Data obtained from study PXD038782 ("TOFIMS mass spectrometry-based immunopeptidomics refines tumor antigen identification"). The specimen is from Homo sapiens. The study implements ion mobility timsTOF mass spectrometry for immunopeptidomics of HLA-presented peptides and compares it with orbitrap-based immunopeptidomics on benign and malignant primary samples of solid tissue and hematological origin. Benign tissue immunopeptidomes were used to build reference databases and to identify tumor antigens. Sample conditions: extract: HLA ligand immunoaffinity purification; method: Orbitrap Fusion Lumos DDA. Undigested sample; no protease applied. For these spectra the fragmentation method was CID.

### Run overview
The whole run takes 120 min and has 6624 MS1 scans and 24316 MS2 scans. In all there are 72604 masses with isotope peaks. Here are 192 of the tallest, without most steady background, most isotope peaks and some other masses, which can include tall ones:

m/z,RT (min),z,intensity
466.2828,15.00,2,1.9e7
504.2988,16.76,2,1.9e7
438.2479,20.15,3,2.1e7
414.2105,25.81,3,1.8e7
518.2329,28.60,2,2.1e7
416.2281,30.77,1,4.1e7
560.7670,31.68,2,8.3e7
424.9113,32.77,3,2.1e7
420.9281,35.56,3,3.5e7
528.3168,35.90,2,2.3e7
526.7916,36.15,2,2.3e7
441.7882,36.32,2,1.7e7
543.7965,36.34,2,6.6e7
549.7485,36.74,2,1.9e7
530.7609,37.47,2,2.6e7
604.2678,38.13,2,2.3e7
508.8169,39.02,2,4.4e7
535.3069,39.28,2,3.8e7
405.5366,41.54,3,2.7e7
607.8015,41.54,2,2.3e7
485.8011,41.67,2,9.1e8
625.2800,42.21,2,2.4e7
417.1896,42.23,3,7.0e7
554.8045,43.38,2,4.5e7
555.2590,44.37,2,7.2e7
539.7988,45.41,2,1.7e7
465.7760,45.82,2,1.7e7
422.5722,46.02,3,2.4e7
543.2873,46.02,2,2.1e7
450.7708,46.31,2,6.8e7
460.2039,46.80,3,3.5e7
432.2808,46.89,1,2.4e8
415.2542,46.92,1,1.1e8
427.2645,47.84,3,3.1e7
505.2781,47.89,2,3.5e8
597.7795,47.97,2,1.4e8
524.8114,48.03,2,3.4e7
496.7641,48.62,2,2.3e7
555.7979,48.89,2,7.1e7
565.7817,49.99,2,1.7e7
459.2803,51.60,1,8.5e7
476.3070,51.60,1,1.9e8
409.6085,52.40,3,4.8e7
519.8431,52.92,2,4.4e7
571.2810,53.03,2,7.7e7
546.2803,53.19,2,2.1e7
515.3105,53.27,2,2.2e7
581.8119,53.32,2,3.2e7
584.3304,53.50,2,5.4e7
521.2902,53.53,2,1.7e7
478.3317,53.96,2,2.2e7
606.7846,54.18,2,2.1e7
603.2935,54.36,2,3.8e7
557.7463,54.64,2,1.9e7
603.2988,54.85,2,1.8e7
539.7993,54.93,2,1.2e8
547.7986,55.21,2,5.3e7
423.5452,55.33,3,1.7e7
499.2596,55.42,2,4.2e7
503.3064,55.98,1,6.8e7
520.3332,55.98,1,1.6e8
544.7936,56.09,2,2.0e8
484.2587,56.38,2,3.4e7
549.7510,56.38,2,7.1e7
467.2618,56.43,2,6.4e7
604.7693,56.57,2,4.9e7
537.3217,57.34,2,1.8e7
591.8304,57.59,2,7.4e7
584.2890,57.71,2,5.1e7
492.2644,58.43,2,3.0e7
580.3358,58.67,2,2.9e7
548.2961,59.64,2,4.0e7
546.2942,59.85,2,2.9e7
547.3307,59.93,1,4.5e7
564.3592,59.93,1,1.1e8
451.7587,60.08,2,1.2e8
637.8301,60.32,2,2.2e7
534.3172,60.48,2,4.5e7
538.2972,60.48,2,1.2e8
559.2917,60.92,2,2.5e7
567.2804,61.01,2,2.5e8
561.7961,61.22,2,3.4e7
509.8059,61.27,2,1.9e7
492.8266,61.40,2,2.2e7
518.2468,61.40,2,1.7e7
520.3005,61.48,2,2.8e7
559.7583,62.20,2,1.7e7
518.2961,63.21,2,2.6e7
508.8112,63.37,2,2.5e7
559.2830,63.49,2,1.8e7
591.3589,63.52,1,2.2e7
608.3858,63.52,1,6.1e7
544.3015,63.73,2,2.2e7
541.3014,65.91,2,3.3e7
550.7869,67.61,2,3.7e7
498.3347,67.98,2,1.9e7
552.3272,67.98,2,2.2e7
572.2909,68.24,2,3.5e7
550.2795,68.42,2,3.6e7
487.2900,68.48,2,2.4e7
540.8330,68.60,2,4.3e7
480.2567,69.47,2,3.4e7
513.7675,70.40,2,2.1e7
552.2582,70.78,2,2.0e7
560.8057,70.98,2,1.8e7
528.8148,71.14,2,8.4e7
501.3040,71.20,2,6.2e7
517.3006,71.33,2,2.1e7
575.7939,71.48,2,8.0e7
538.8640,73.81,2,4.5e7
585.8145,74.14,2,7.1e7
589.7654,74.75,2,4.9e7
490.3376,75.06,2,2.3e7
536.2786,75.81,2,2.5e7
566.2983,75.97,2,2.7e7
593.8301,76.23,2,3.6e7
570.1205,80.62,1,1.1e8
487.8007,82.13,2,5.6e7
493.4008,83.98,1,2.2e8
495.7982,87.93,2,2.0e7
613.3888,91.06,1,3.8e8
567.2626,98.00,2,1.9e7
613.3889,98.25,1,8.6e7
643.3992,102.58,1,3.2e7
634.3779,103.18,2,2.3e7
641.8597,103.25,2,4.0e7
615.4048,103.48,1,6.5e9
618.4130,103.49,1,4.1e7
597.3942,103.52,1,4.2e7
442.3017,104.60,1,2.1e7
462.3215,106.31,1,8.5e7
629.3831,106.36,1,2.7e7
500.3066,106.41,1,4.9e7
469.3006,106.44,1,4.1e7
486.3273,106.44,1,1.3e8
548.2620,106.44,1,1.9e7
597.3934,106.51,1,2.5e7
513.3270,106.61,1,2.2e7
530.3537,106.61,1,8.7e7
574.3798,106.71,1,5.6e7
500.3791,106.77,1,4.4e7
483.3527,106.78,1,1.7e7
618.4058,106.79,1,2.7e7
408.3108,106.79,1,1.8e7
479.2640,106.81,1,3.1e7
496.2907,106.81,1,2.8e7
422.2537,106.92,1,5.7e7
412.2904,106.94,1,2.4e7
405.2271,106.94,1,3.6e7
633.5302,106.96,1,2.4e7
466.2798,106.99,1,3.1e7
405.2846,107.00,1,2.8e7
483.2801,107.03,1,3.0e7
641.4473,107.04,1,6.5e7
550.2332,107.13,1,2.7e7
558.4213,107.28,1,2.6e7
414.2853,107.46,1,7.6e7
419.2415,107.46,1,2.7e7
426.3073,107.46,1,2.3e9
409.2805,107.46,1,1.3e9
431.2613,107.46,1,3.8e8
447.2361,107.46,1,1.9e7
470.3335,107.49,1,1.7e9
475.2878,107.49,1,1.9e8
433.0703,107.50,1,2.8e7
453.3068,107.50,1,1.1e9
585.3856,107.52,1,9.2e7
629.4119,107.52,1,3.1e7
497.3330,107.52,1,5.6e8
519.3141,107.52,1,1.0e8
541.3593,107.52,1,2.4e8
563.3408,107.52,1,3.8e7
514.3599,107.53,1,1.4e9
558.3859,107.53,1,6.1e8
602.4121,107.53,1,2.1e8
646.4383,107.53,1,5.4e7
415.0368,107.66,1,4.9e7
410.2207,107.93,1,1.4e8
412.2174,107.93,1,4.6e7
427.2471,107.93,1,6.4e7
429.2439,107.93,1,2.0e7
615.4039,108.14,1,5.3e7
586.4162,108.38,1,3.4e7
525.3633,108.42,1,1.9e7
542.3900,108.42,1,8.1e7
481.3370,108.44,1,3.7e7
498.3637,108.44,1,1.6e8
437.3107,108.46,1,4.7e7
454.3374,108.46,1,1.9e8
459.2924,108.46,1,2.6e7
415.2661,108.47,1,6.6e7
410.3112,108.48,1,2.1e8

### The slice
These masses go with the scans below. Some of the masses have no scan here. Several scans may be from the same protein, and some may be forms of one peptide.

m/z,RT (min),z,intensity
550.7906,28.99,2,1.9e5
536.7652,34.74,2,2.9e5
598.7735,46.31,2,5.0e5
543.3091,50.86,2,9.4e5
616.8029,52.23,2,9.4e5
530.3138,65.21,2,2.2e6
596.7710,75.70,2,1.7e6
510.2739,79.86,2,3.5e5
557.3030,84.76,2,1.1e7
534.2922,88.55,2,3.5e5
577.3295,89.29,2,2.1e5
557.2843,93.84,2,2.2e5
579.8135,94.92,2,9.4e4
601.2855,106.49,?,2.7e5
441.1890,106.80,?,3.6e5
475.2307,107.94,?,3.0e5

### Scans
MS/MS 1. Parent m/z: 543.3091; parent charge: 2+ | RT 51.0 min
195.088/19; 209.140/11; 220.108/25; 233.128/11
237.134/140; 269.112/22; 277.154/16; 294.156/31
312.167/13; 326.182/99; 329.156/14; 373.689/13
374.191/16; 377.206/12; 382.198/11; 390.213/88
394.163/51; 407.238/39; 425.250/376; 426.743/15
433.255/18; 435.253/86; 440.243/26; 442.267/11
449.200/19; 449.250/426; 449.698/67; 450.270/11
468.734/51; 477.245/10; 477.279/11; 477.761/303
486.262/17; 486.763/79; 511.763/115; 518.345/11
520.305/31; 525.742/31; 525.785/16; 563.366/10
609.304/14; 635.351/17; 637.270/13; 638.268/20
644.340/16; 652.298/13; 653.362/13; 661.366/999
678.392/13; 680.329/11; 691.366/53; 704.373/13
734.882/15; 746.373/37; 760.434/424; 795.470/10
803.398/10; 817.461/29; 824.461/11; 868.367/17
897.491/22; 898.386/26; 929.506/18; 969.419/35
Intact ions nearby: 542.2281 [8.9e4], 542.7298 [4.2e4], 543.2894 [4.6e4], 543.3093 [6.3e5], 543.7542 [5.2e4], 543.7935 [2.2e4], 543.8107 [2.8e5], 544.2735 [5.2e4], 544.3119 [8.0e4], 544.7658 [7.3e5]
Marked peaks:
mz,ion
326.18,y3
425.25,y4
653.36,y6
929.51,y8
433.26,b3
661.37,b5
760.43,b6
897.49,b7
449.25,b7^2+
477.76,b8^2+
407.24,y4-H2O
635.35,y6-H2O
644.34,b5-NH3
440.24,b7-H2O^2+
195.09,int. HG
209.14,int. VH-CO
237.13,int. VH
277.15,int. YI
294.16,int. VHG
Proposed peptides: {"RYILDVHGL": 0.99}

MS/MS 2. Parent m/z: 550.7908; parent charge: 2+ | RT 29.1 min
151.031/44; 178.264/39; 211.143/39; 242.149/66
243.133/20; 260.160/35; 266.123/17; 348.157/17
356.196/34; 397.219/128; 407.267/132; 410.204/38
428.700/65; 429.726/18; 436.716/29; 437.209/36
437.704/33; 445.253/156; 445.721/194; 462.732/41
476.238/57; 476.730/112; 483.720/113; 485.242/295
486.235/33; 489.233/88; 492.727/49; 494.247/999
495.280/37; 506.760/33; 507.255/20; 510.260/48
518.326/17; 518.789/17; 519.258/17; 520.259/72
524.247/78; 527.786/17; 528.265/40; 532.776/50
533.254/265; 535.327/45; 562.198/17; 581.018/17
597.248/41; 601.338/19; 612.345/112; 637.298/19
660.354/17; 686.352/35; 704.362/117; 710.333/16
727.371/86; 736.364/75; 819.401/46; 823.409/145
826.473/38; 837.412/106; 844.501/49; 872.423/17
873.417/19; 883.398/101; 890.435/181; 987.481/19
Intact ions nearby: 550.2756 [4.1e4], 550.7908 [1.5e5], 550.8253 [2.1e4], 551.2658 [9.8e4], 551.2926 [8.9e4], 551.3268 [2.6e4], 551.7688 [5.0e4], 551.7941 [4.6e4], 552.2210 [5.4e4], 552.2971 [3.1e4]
Marked peaks:
mz,ion
260.16,y2
397.22,y3
612.35,y5
727.37,y6
890.44,y7
445.72,y7^2+
987.48,y8
494.25,y8^2+
211.14,b2
489.23,b4
704.36,b6
485.24,b8^2+
242.15,y2-H2O
243.13,y2-NH3
872.42,y7-H2O
436.72,y7-H2O^2+
437.21,y7-NH3^2+
356.20,b3-H2O
686.35,b6-H2O
823.41,b7-H2O
476.24,b8-H2O^2+
476.73,b8-NH3^2+
266.12,int. HQ
Proposed peptides: {"LPYDSKHQI": 0.99}

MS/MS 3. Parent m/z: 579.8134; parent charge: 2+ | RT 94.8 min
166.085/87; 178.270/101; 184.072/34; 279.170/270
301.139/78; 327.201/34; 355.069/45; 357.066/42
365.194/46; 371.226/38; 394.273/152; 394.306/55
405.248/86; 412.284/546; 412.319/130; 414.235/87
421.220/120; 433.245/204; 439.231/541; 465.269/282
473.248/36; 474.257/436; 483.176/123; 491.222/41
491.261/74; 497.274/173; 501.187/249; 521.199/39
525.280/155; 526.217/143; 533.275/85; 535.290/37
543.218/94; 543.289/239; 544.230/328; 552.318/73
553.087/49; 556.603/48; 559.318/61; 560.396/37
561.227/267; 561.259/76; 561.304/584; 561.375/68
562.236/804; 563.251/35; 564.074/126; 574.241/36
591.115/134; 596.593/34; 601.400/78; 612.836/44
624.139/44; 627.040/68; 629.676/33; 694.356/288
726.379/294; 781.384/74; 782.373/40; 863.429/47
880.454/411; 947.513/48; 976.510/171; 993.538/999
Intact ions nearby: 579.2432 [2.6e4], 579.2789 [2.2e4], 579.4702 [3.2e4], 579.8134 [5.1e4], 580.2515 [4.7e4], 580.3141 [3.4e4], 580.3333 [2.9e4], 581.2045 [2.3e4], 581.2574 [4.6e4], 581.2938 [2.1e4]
Marked peaks:
mz,ion
166.09,y1
279.17,y2
465.27,y4
726.38,y6
433.25,b4
694.36,b6
781.38,b7
880.45,b8
993.54,b9
561.30,y5-H2O
863.43,b8-NH3
976.51,b9-NH3
405.25,a4
414.24,int. NSVL
Proposed peptides: {"VYGIFNSVLF": 0.99}

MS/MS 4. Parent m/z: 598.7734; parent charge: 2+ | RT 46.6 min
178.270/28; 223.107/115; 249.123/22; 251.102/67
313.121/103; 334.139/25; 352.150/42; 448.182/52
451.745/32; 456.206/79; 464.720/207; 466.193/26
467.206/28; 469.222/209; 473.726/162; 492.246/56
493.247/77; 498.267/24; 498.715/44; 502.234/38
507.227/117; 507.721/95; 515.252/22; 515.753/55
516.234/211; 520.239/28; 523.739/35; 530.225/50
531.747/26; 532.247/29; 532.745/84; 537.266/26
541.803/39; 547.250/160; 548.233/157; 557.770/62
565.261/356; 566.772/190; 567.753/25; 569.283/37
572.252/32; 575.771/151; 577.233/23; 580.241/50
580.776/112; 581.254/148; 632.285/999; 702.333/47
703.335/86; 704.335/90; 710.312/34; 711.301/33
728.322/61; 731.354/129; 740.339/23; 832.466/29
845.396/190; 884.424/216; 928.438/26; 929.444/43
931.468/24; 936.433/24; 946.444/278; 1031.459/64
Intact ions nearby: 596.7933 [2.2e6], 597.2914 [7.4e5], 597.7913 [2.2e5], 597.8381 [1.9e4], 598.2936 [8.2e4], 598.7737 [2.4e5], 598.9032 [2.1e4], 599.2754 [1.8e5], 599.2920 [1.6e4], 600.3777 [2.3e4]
Marked peaks:
mz,ion
313.12,y2
469.22,y3
632.29,y4
731.35,y5
845.40,y6
946.44,y7
473.73,y7^2+
251.10,b2
352.15,b3
466.19,b4
565.26,b5
728.32,b6
884.42,b7
1031.46,b8
516.23,b8^2+
249.12,y2-CH4SO
928.44,y7-H2O
464.72,y7-H2O^2+
334.14,b3-H2O
448.18,b4-H2O
547.25,b5-H2O
548.23,b5-NH3
710.31,b6-H2O
711.30,b6-NH3
507.23,b8-H2O^2+
507.72,b8-NH3^2+
223.11,a2
537.27,a5
566.77,prec-CH4SO^2+
467.21,int. YRM(+15.99)
Proposed peptides: {"SYTNVYRM(+15.99)F": 0.99}

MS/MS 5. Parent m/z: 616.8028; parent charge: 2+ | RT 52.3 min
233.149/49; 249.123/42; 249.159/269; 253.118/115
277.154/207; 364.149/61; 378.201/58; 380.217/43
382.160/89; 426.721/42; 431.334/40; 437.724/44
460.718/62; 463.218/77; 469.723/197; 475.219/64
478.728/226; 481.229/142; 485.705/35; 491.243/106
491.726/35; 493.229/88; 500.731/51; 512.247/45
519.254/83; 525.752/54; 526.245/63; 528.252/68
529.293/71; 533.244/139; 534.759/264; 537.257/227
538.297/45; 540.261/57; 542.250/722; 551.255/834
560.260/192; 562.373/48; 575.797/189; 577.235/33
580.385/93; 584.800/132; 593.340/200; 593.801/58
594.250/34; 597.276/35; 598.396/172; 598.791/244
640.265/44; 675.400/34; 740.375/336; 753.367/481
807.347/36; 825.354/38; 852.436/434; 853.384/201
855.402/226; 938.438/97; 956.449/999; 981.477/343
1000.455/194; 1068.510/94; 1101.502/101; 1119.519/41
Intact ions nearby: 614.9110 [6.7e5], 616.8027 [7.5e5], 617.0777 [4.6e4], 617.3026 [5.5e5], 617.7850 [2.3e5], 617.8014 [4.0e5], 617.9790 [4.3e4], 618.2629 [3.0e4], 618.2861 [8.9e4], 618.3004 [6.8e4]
Marked peaks:
mz,ion
233.15,y2
380.22,y3
593.34,y5
740.38,y6
855.40,y7
956.45,y8
478.73,y8^2+
1119.52,y9
560.26,y9^2+
277.15,b2
378.20,b3
493.23,b4
640.27,b5
853.38,b7
1000.46,b8
500.73,b8^2+
1101.50,b9
551.26,b9^2+
938.44,y8-H2O
469.72,y8-H2O^2+
475.22,b4-H2O
491.73,b8-H2O^2+
542.25,b9-H2O^2+
249.16,a2
584.80,prec-CH4SO^2+
249.12,int. FT
Proposed peptides: {"IYTDM(+15.99)GRFTI": 0.99}
Likely co-fragmented peptide: RYNYGVVESF, charge 2, m/z 617.30; its peaks: y2 253.12, y3 382.16, y4 481.23, b4 597.28, b6 753.37, b7 852.44, b8 981.48, b9 1068.51

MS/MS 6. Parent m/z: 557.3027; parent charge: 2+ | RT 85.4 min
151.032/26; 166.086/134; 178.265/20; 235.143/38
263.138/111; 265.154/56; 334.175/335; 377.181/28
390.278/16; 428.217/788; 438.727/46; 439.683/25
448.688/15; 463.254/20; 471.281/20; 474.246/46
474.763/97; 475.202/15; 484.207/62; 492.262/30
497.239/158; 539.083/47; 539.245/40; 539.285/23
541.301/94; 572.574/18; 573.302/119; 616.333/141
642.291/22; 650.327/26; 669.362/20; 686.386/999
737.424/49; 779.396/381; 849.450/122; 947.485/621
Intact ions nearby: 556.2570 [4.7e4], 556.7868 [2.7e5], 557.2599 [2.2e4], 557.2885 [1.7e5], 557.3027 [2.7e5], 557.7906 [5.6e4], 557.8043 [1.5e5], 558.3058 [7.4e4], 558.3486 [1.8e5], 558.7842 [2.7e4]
Marked peaks:
mz,ion
166.09,y1
265.15,y2
428.22,y3
541.30,y4
737.42,y6
263.14,b2
377.18,b3
573.30,b5
686.39,b6
849.45,b7
669.36,b6-NH3
235.14,a2
Proposed peptides: {"VYNPVIYVF": 0.99}

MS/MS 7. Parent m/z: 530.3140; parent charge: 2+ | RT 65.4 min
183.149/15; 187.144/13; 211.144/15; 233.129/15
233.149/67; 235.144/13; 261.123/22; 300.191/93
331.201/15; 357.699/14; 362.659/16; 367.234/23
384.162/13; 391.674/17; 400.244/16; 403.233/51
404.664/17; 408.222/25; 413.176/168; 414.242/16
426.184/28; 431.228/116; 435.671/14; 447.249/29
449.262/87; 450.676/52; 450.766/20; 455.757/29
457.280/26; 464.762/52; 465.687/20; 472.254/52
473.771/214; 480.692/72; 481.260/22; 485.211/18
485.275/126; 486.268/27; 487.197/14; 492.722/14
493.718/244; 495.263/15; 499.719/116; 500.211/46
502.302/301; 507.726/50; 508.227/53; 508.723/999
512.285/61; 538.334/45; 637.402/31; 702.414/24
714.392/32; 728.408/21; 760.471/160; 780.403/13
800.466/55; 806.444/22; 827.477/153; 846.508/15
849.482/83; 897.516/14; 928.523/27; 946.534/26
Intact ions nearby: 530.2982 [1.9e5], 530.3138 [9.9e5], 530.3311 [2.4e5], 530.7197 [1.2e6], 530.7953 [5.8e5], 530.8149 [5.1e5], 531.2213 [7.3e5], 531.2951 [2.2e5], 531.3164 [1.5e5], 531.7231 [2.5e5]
Marked peaks:
mz,ion
233.15,y2
702.41,y6
849.48,y7
946.53,y8
473.77,y8^2+
211.14,b2
728.41,b6
827.48,b7
414.24,b7^2+
928.52,b8
464.76,b8^2+
455.76,b8-H2O^2+
183.15,a2
Proposed peptides: {"LPFDRVVTI": 0.99}
Likely co-fragmented peptide: YPYVGILHV, charge 2, m/z 530.80; its peaks: b2 261.12, y5 538.33, y6 637.40, y7 800.47, b7 806.44, y8 897.52

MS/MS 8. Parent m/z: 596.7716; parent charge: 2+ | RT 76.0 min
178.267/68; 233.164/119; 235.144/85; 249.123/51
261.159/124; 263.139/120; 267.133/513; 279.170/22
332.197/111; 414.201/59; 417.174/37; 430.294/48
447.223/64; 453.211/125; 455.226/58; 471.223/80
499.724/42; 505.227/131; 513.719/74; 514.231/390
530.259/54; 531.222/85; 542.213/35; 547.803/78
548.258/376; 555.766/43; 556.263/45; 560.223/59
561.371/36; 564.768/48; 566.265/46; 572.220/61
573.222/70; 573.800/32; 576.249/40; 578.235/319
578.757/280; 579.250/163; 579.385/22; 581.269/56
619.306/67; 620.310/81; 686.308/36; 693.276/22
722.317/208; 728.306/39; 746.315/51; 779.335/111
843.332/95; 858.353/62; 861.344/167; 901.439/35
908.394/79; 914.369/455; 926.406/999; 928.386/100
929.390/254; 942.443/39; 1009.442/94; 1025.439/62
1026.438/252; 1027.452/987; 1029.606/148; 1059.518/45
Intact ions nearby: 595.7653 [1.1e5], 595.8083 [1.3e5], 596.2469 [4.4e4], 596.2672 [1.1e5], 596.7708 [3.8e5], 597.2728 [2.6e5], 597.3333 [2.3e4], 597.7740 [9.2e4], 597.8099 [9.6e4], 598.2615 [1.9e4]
Marked peaks:
mz,ion
267.13,y2
414.20,y3
471.22,y4
746.32,y6
861.34,y7
261.16,b2
332.20,b3
447.22,b4
722.32,b6
779.34,b7
926.41,b8
1027.45,b9
249.12,y2-H2O
453.21,y4-H2O
581.27,y5-H2O
728.31,y6-H2O
843.33,y7-H2O
914.37,y8-H2O
530.26,b5-CH4SO
576.25,b5-H2O
908.39,b8-H2O
1009.44,b9-H2O
233.16,a2
564.77,prec-CH4SO^2+
Proposed peptides: {"IFADM(+15.99)QGFTF": 0.99}

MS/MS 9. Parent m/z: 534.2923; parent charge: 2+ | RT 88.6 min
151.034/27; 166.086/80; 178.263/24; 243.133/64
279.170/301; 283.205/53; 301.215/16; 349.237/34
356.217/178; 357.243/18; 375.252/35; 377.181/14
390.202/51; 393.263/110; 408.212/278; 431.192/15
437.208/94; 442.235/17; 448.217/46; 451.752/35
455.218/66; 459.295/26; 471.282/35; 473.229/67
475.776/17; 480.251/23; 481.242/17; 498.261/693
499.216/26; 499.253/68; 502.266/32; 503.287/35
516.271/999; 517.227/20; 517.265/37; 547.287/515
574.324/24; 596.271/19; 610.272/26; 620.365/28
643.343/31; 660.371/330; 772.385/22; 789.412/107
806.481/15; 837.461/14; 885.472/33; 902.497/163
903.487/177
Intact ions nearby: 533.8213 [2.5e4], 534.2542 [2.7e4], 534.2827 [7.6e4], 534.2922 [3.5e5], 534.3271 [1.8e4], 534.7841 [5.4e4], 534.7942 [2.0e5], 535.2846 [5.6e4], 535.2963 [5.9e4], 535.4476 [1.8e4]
Marked peaks:
mz,ion
166.09,y1
279.17,y2
408.21,y3
620.37,y5
377.18,b3
448.22,b4
547.29,b5
660.37,b6
789.41,b7
902.50,b8
390.20,y3-H2O
503.29,y4-H2O
431.19,b4-NH3
643.34,b6-NH3
772.39,b7-NH3
885.47,b8-NH3
356.22,int. LEL
Proposed peptides: {"VYNAVLELF": 0.99}

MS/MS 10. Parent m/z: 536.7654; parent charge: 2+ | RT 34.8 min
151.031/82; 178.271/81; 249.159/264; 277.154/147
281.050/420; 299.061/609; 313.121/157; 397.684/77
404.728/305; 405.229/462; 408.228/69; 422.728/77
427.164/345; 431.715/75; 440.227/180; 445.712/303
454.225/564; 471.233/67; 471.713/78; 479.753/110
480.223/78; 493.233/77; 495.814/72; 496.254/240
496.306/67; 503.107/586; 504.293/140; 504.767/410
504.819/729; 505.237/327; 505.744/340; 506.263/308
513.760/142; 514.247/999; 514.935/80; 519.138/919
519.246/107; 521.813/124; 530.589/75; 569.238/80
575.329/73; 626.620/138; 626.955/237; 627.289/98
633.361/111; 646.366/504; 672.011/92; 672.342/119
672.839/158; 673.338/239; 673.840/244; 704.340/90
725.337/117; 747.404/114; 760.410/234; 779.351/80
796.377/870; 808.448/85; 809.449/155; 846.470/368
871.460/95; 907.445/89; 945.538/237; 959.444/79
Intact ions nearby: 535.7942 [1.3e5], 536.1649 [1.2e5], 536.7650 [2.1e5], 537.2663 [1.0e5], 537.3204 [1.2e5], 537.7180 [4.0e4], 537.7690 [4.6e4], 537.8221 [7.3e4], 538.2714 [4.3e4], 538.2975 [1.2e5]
Marked peaks:
mz,ion
313.12,y2
427.16,y3
569.24,y5
725.34,y6
796.38,y7
959.44,y8
480.22,y8^2+
277.15,b2
504.29,b4
575.33,b5
646.37,b6
760.41,b7
907.45,b8
454.23,b8^2+
505.24,y5-CH4SO
779.35,y7-NH3
471.71,y8-NH3^2+
445.71,b8-NH3^2+
249.16,a2
504.77,prec-CH4SO^2+
Proposed peptides: {"IYARAANM(+15.99)F": 0.99}
Likely co-fragmented peptide: KVVNPLFEK, charge 2, m/z 537.32; its peaks: y5 633.36, y6 747.40, y7 846.47, y8 945.54

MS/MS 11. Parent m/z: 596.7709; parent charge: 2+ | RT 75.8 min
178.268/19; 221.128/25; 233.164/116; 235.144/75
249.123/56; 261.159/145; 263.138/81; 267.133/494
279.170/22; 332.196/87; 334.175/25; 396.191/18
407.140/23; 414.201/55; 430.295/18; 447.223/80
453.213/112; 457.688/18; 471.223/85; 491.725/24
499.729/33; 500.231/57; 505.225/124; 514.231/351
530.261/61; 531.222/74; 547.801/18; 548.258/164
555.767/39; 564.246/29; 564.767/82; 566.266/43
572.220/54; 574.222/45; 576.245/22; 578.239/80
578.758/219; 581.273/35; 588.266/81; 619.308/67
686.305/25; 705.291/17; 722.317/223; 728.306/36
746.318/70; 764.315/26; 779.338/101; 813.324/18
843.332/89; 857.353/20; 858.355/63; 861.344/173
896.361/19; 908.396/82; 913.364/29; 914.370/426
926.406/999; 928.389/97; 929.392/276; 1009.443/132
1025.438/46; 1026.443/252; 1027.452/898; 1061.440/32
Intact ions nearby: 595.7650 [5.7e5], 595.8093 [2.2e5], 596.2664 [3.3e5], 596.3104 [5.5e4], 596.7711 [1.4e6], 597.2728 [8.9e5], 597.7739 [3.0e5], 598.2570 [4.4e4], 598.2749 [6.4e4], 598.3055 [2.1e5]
The same precursor as scan 8 and at about the same time. Shared peaks include scan 8's b7, b8, b9, y2, y3, y4, y6 and y7.
Marked peaks:
mz,ion
267.13,y2
414.20,y3
471.22,y4
746.32,y6
861.34,y7
261.16,b2
332.20,b3
447.22,b4
722.32,b6
779.34,b7
926.41,b8
1027.45,b9
249.12,y2-H2O
396.19,y3-H2O
453.21,y4-H2O
581.27,y5-H2O
728.31,y6-H2O
843.33,y7-H2O
914.37,y8-H2O
1061.44,y9-H2O
530.26,b5-CH4SO
576.25,b5-H2O
705.29,b6-NH3
908.40,b8-H2O
1009.44,b9-H2O
233.16,a2
564.77,prec-CH4SO^2+
Proposed peptides: {"IFADM(+15.99)QGFTF": 0.99}

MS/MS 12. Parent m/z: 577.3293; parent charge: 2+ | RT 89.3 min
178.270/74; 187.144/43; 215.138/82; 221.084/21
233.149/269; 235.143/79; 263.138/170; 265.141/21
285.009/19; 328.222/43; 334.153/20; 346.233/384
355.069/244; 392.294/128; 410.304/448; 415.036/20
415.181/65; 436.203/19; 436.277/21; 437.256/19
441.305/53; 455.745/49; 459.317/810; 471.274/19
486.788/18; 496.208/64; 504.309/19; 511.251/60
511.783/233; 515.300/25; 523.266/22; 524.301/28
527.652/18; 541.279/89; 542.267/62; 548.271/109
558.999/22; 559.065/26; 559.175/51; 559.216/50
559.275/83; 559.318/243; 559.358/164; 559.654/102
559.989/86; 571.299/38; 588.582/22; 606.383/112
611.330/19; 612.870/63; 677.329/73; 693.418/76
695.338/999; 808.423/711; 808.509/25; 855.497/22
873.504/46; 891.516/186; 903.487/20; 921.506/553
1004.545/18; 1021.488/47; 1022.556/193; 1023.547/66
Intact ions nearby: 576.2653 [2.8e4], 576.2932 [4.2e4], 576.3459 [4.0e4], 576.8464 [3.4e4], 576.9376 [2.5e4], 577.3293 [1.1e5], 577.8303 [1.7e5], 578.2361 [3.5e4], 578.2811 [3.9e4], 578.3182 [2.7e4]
Marked peaks:
mz,ion
233.15,y2
346.23,y3
459.32,y4
606.38,y5
693.42,y6
891.52,y8
263.14,b2
548.27,b5
695.34,b6
808.42,b7
921.51,b8
1022.56,b9
215.14,y2-H2O
328.22,y3-H2O
441.31,y4-H2O
873.50,y8-H2O
677.33,b6-H2O
1004.55,b9-H2O
235.14,a2
Proposed peptides: {"VYPTSFIITI": 0.99}

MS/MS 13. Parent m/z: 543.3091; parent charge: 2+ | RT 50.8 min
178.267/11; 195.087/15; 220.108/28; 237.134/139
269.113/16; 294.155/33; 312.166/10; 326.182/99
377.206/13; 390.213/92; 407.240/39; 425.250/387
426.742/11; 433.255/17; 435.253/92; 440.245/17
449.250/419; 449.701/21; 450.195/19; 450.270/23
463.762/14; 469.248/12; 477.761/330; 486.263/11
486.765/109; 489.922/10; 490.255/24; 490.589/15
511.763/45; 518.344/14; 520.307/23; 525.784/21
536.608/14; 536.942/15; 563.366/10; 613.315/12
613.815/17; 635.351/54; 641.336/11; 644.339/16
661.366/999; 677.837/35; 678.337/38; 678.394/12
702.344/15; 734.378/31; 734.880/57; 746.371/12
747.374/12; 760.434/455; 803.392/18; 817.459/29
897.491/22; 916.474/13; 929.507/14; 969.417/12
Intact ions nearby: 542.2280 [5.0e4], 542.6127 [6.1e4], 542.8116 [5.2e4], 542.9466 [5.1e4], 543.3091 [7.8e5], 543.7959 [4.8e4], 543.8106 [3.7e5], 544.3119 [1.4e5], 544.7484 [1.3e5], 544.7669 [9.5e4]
The same precursor as scan 1 and at about the same time. The peaks in common include scan 1's b5, b6, b7, b7^2+, b8^2+, y3, y4 and y8.
Marked peaks:
mz,ion
326.18,y3
425.25,y4
929.51,y8
433.26,b3
661.37,b5
760.43,b6
897.49,b7
449.25,b7^2+
477.76,b8^2+
407.24,y4-H2O
635.35,y6-H2O
644.34,b5-NH3
440.25,b7-H2O^2+
469.25,b8-NH3^2+
195.09,int. HG
237.13,int. VH
294.16,int. VHG
Proposed peptides: {"RYILDVHGL": 0.99}

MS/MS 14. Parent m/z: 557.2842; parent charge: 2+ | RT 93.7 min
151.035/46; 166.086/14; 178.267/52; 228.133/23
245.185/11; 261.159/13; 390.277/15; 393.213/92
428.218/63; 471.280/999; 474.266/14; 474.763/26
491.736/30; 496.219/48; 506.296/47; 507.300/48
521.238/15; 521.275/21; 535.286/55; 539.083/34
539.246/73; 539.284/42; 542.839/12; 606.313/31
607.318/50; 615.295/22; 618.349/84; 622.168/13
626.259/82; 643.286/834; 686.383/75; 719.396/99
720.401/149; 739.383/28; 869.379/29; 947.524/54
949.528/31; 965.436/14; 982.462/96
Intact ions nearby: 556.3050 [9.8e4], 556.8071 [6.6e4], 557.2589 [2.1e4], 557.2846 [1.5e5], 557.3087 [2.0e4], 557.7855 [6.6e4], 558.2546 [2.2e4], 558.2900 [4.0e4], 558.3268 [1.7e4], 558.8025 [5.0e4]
Marked peaks:
mz,ion
245.19,y2
471.28,y4
618.35,y5
496.22,b4
643.29,b5
869.38,b7
982.46,b8
626.26,b5-NH3
965.44,b8-NH3
615.30,a5
Proposed peptides: {"AYFNFPELL": 0.99}
Likely co-fragmented peptide: LYTDIINIF, charge 2, m/z 556.31; its peaks: y1 166.09, y3 393.21, y4 506.30, b5 606.31, b6 719.40

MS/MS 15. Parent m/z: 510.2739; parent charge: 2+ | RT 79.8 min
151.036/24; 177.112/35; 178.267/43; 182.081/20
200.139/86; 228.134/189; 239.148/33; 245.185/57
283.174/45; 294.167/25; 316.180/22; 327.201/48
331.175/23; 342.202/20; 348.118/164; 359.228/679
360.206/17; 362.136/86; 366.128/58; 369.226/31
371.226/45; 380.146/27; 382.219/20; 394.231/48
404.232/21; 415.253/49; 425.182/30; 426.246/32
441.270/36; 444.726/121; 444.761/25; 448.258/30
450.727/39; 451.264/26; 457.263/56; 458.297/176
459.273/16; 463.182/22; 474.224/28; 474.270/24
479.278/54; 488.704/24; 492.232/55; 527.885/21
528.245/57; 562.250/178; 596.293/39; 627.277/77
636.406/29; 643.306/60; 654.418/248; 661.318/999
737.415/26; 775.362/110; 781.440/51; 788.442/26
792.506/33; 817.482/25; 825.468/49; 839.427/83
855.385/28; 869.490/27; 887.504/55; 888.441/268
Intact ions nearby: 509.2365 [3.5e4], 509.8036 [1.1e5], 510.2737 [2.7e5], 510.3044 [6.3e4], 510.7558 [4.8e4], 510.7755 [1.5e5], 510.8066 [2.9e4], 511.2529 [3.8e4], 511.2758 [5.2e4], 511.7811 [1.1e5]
Marked peaks:
mz,ion
245.19,y2
359.23,y3
458.30,y4
654.42,y6
817.48,y7
366.13,b3
463.18,b4
562.25,b5
661.32,b6
775.36,b7
888.44,b8
342.20,y3-NH3
441.27,y4-NH3
348.12,b3-H2O
643.31,b6-H2O
200.14,int. NL-CO
228.13,int. NL
327.20,int. VNL
Proposed peptides: {"DSYPVVNLI": 0.99}

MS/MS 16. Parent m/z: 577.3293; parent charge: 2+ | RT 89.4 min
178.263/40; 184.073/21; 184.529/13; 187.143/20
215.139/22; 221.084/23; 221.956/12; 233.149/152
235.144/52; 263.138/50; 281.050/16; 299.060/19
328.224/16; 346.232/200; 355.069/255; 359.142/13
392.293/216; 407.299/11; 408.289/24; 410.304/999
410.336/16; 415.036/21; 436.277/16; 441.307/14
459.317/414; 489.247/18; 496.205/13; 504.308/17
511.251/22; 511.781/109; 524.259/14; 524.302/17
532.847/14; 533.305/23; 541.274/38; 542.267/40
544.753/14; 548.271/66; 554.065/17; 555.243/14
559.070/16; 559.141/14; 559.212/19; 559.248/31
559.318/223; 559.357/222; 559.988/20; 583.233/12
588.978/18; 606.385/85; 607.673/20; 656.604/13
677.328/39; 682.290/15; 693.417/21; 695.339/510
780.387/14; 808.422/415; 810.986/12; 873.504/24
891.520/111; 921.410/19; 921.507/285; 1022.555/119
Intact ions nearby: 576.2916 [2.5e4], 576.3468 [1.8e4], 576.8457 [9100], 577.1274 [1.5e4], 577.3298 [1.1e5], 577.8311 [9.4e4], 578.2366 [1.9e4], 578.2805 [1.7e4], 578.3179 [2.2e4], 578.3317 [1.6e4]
Same precursor as scan 12 and at about the same time. The peaks in common include that scan's b8, b9, y2, y3, y4, y5, y6 and y8.
Marked peaks:
mz,ion
233.15,y2
346.23,y3
459.32,y4
606.39,y5
693.42,y6
891.52,y8
263.14,b2
548.27,b5
695.34,b6
808.42,b7
921.51,b8
1022.56,b9
215.14,y2-H2O
328.22,y3-H2O
441.31,y4-H2O
873.50,y8-H2O
677.33,b6-H2O
235.14,a2
Proposed peptides: {"VYPTSFIITI": 0.99}

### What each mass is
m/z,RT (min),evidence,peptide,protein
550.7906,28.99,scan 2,LPYDSKHQI,PTPN22
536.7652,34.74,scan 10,IYARAANM(+15.99)F,NAPA
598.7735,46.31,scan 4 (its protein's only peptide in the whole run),SYTNVYRM(+15.99)F,GLYATL1 (rests on one peptide)
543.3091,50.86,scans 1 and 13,RYILDVHGL,OPN3
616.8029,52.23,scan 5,IYTDM(+15.99)GRFTI,NAPA (or a close relative)
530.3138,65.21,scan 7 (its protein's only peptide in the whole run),LPFDRVVTI,PANX2 (rests on one peptide)
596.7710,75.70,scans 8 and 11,IFADM(+15.99)QGFTF,MUC3A (or a close relative)
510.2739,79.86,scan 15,DSYPVVNLI,NDOR1
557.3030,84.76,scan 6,VYNPVIYVF,OPN3
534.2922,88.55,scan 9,VYNAVLELF,PTPN22
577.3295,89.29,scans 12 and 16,VYPTSFIITI,MUC3A (or a close relative)
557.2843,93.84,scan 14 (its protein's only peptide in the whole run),AYFNFPELL,DDX60 (rests on one peptide)
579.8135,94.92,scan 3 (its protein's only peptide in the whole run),VYGIFNSVLF,AZIN2 (rests on one peptide)
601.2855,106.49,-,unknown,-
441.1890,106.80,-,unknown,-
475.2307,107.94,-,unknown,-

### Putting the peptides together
- Scans 1, 6 and 13: 2 peptides of Opsin-3 (OPN3, Q9H1Y3). These scans cover residues 178-186 and 303-311 of its 402 residues.
- Scans 2 and 9: 2 peptides of Tyrosine-protein phosphatase non-receptor type 22 (PTPN22, Q9Y2R2). These scans cover residues 282-290 and 501-509 of its 807 residues.
- Scans 5 and 10: 2 peptides of Alpha-soluble NSF attachment protein (NAPA, P54920). These scans cover residues 44-52 and 110-119 of its 295 residues. 1 of the peptides could also come from a close relative.
- Scans 8, 11, 12 and 16: 2 peptides of Mucin-3A (MUC3A, Q02505). These scans cover residues 129-138 and 3060-3069 of its 3323 residues. Each could also come from a close relative.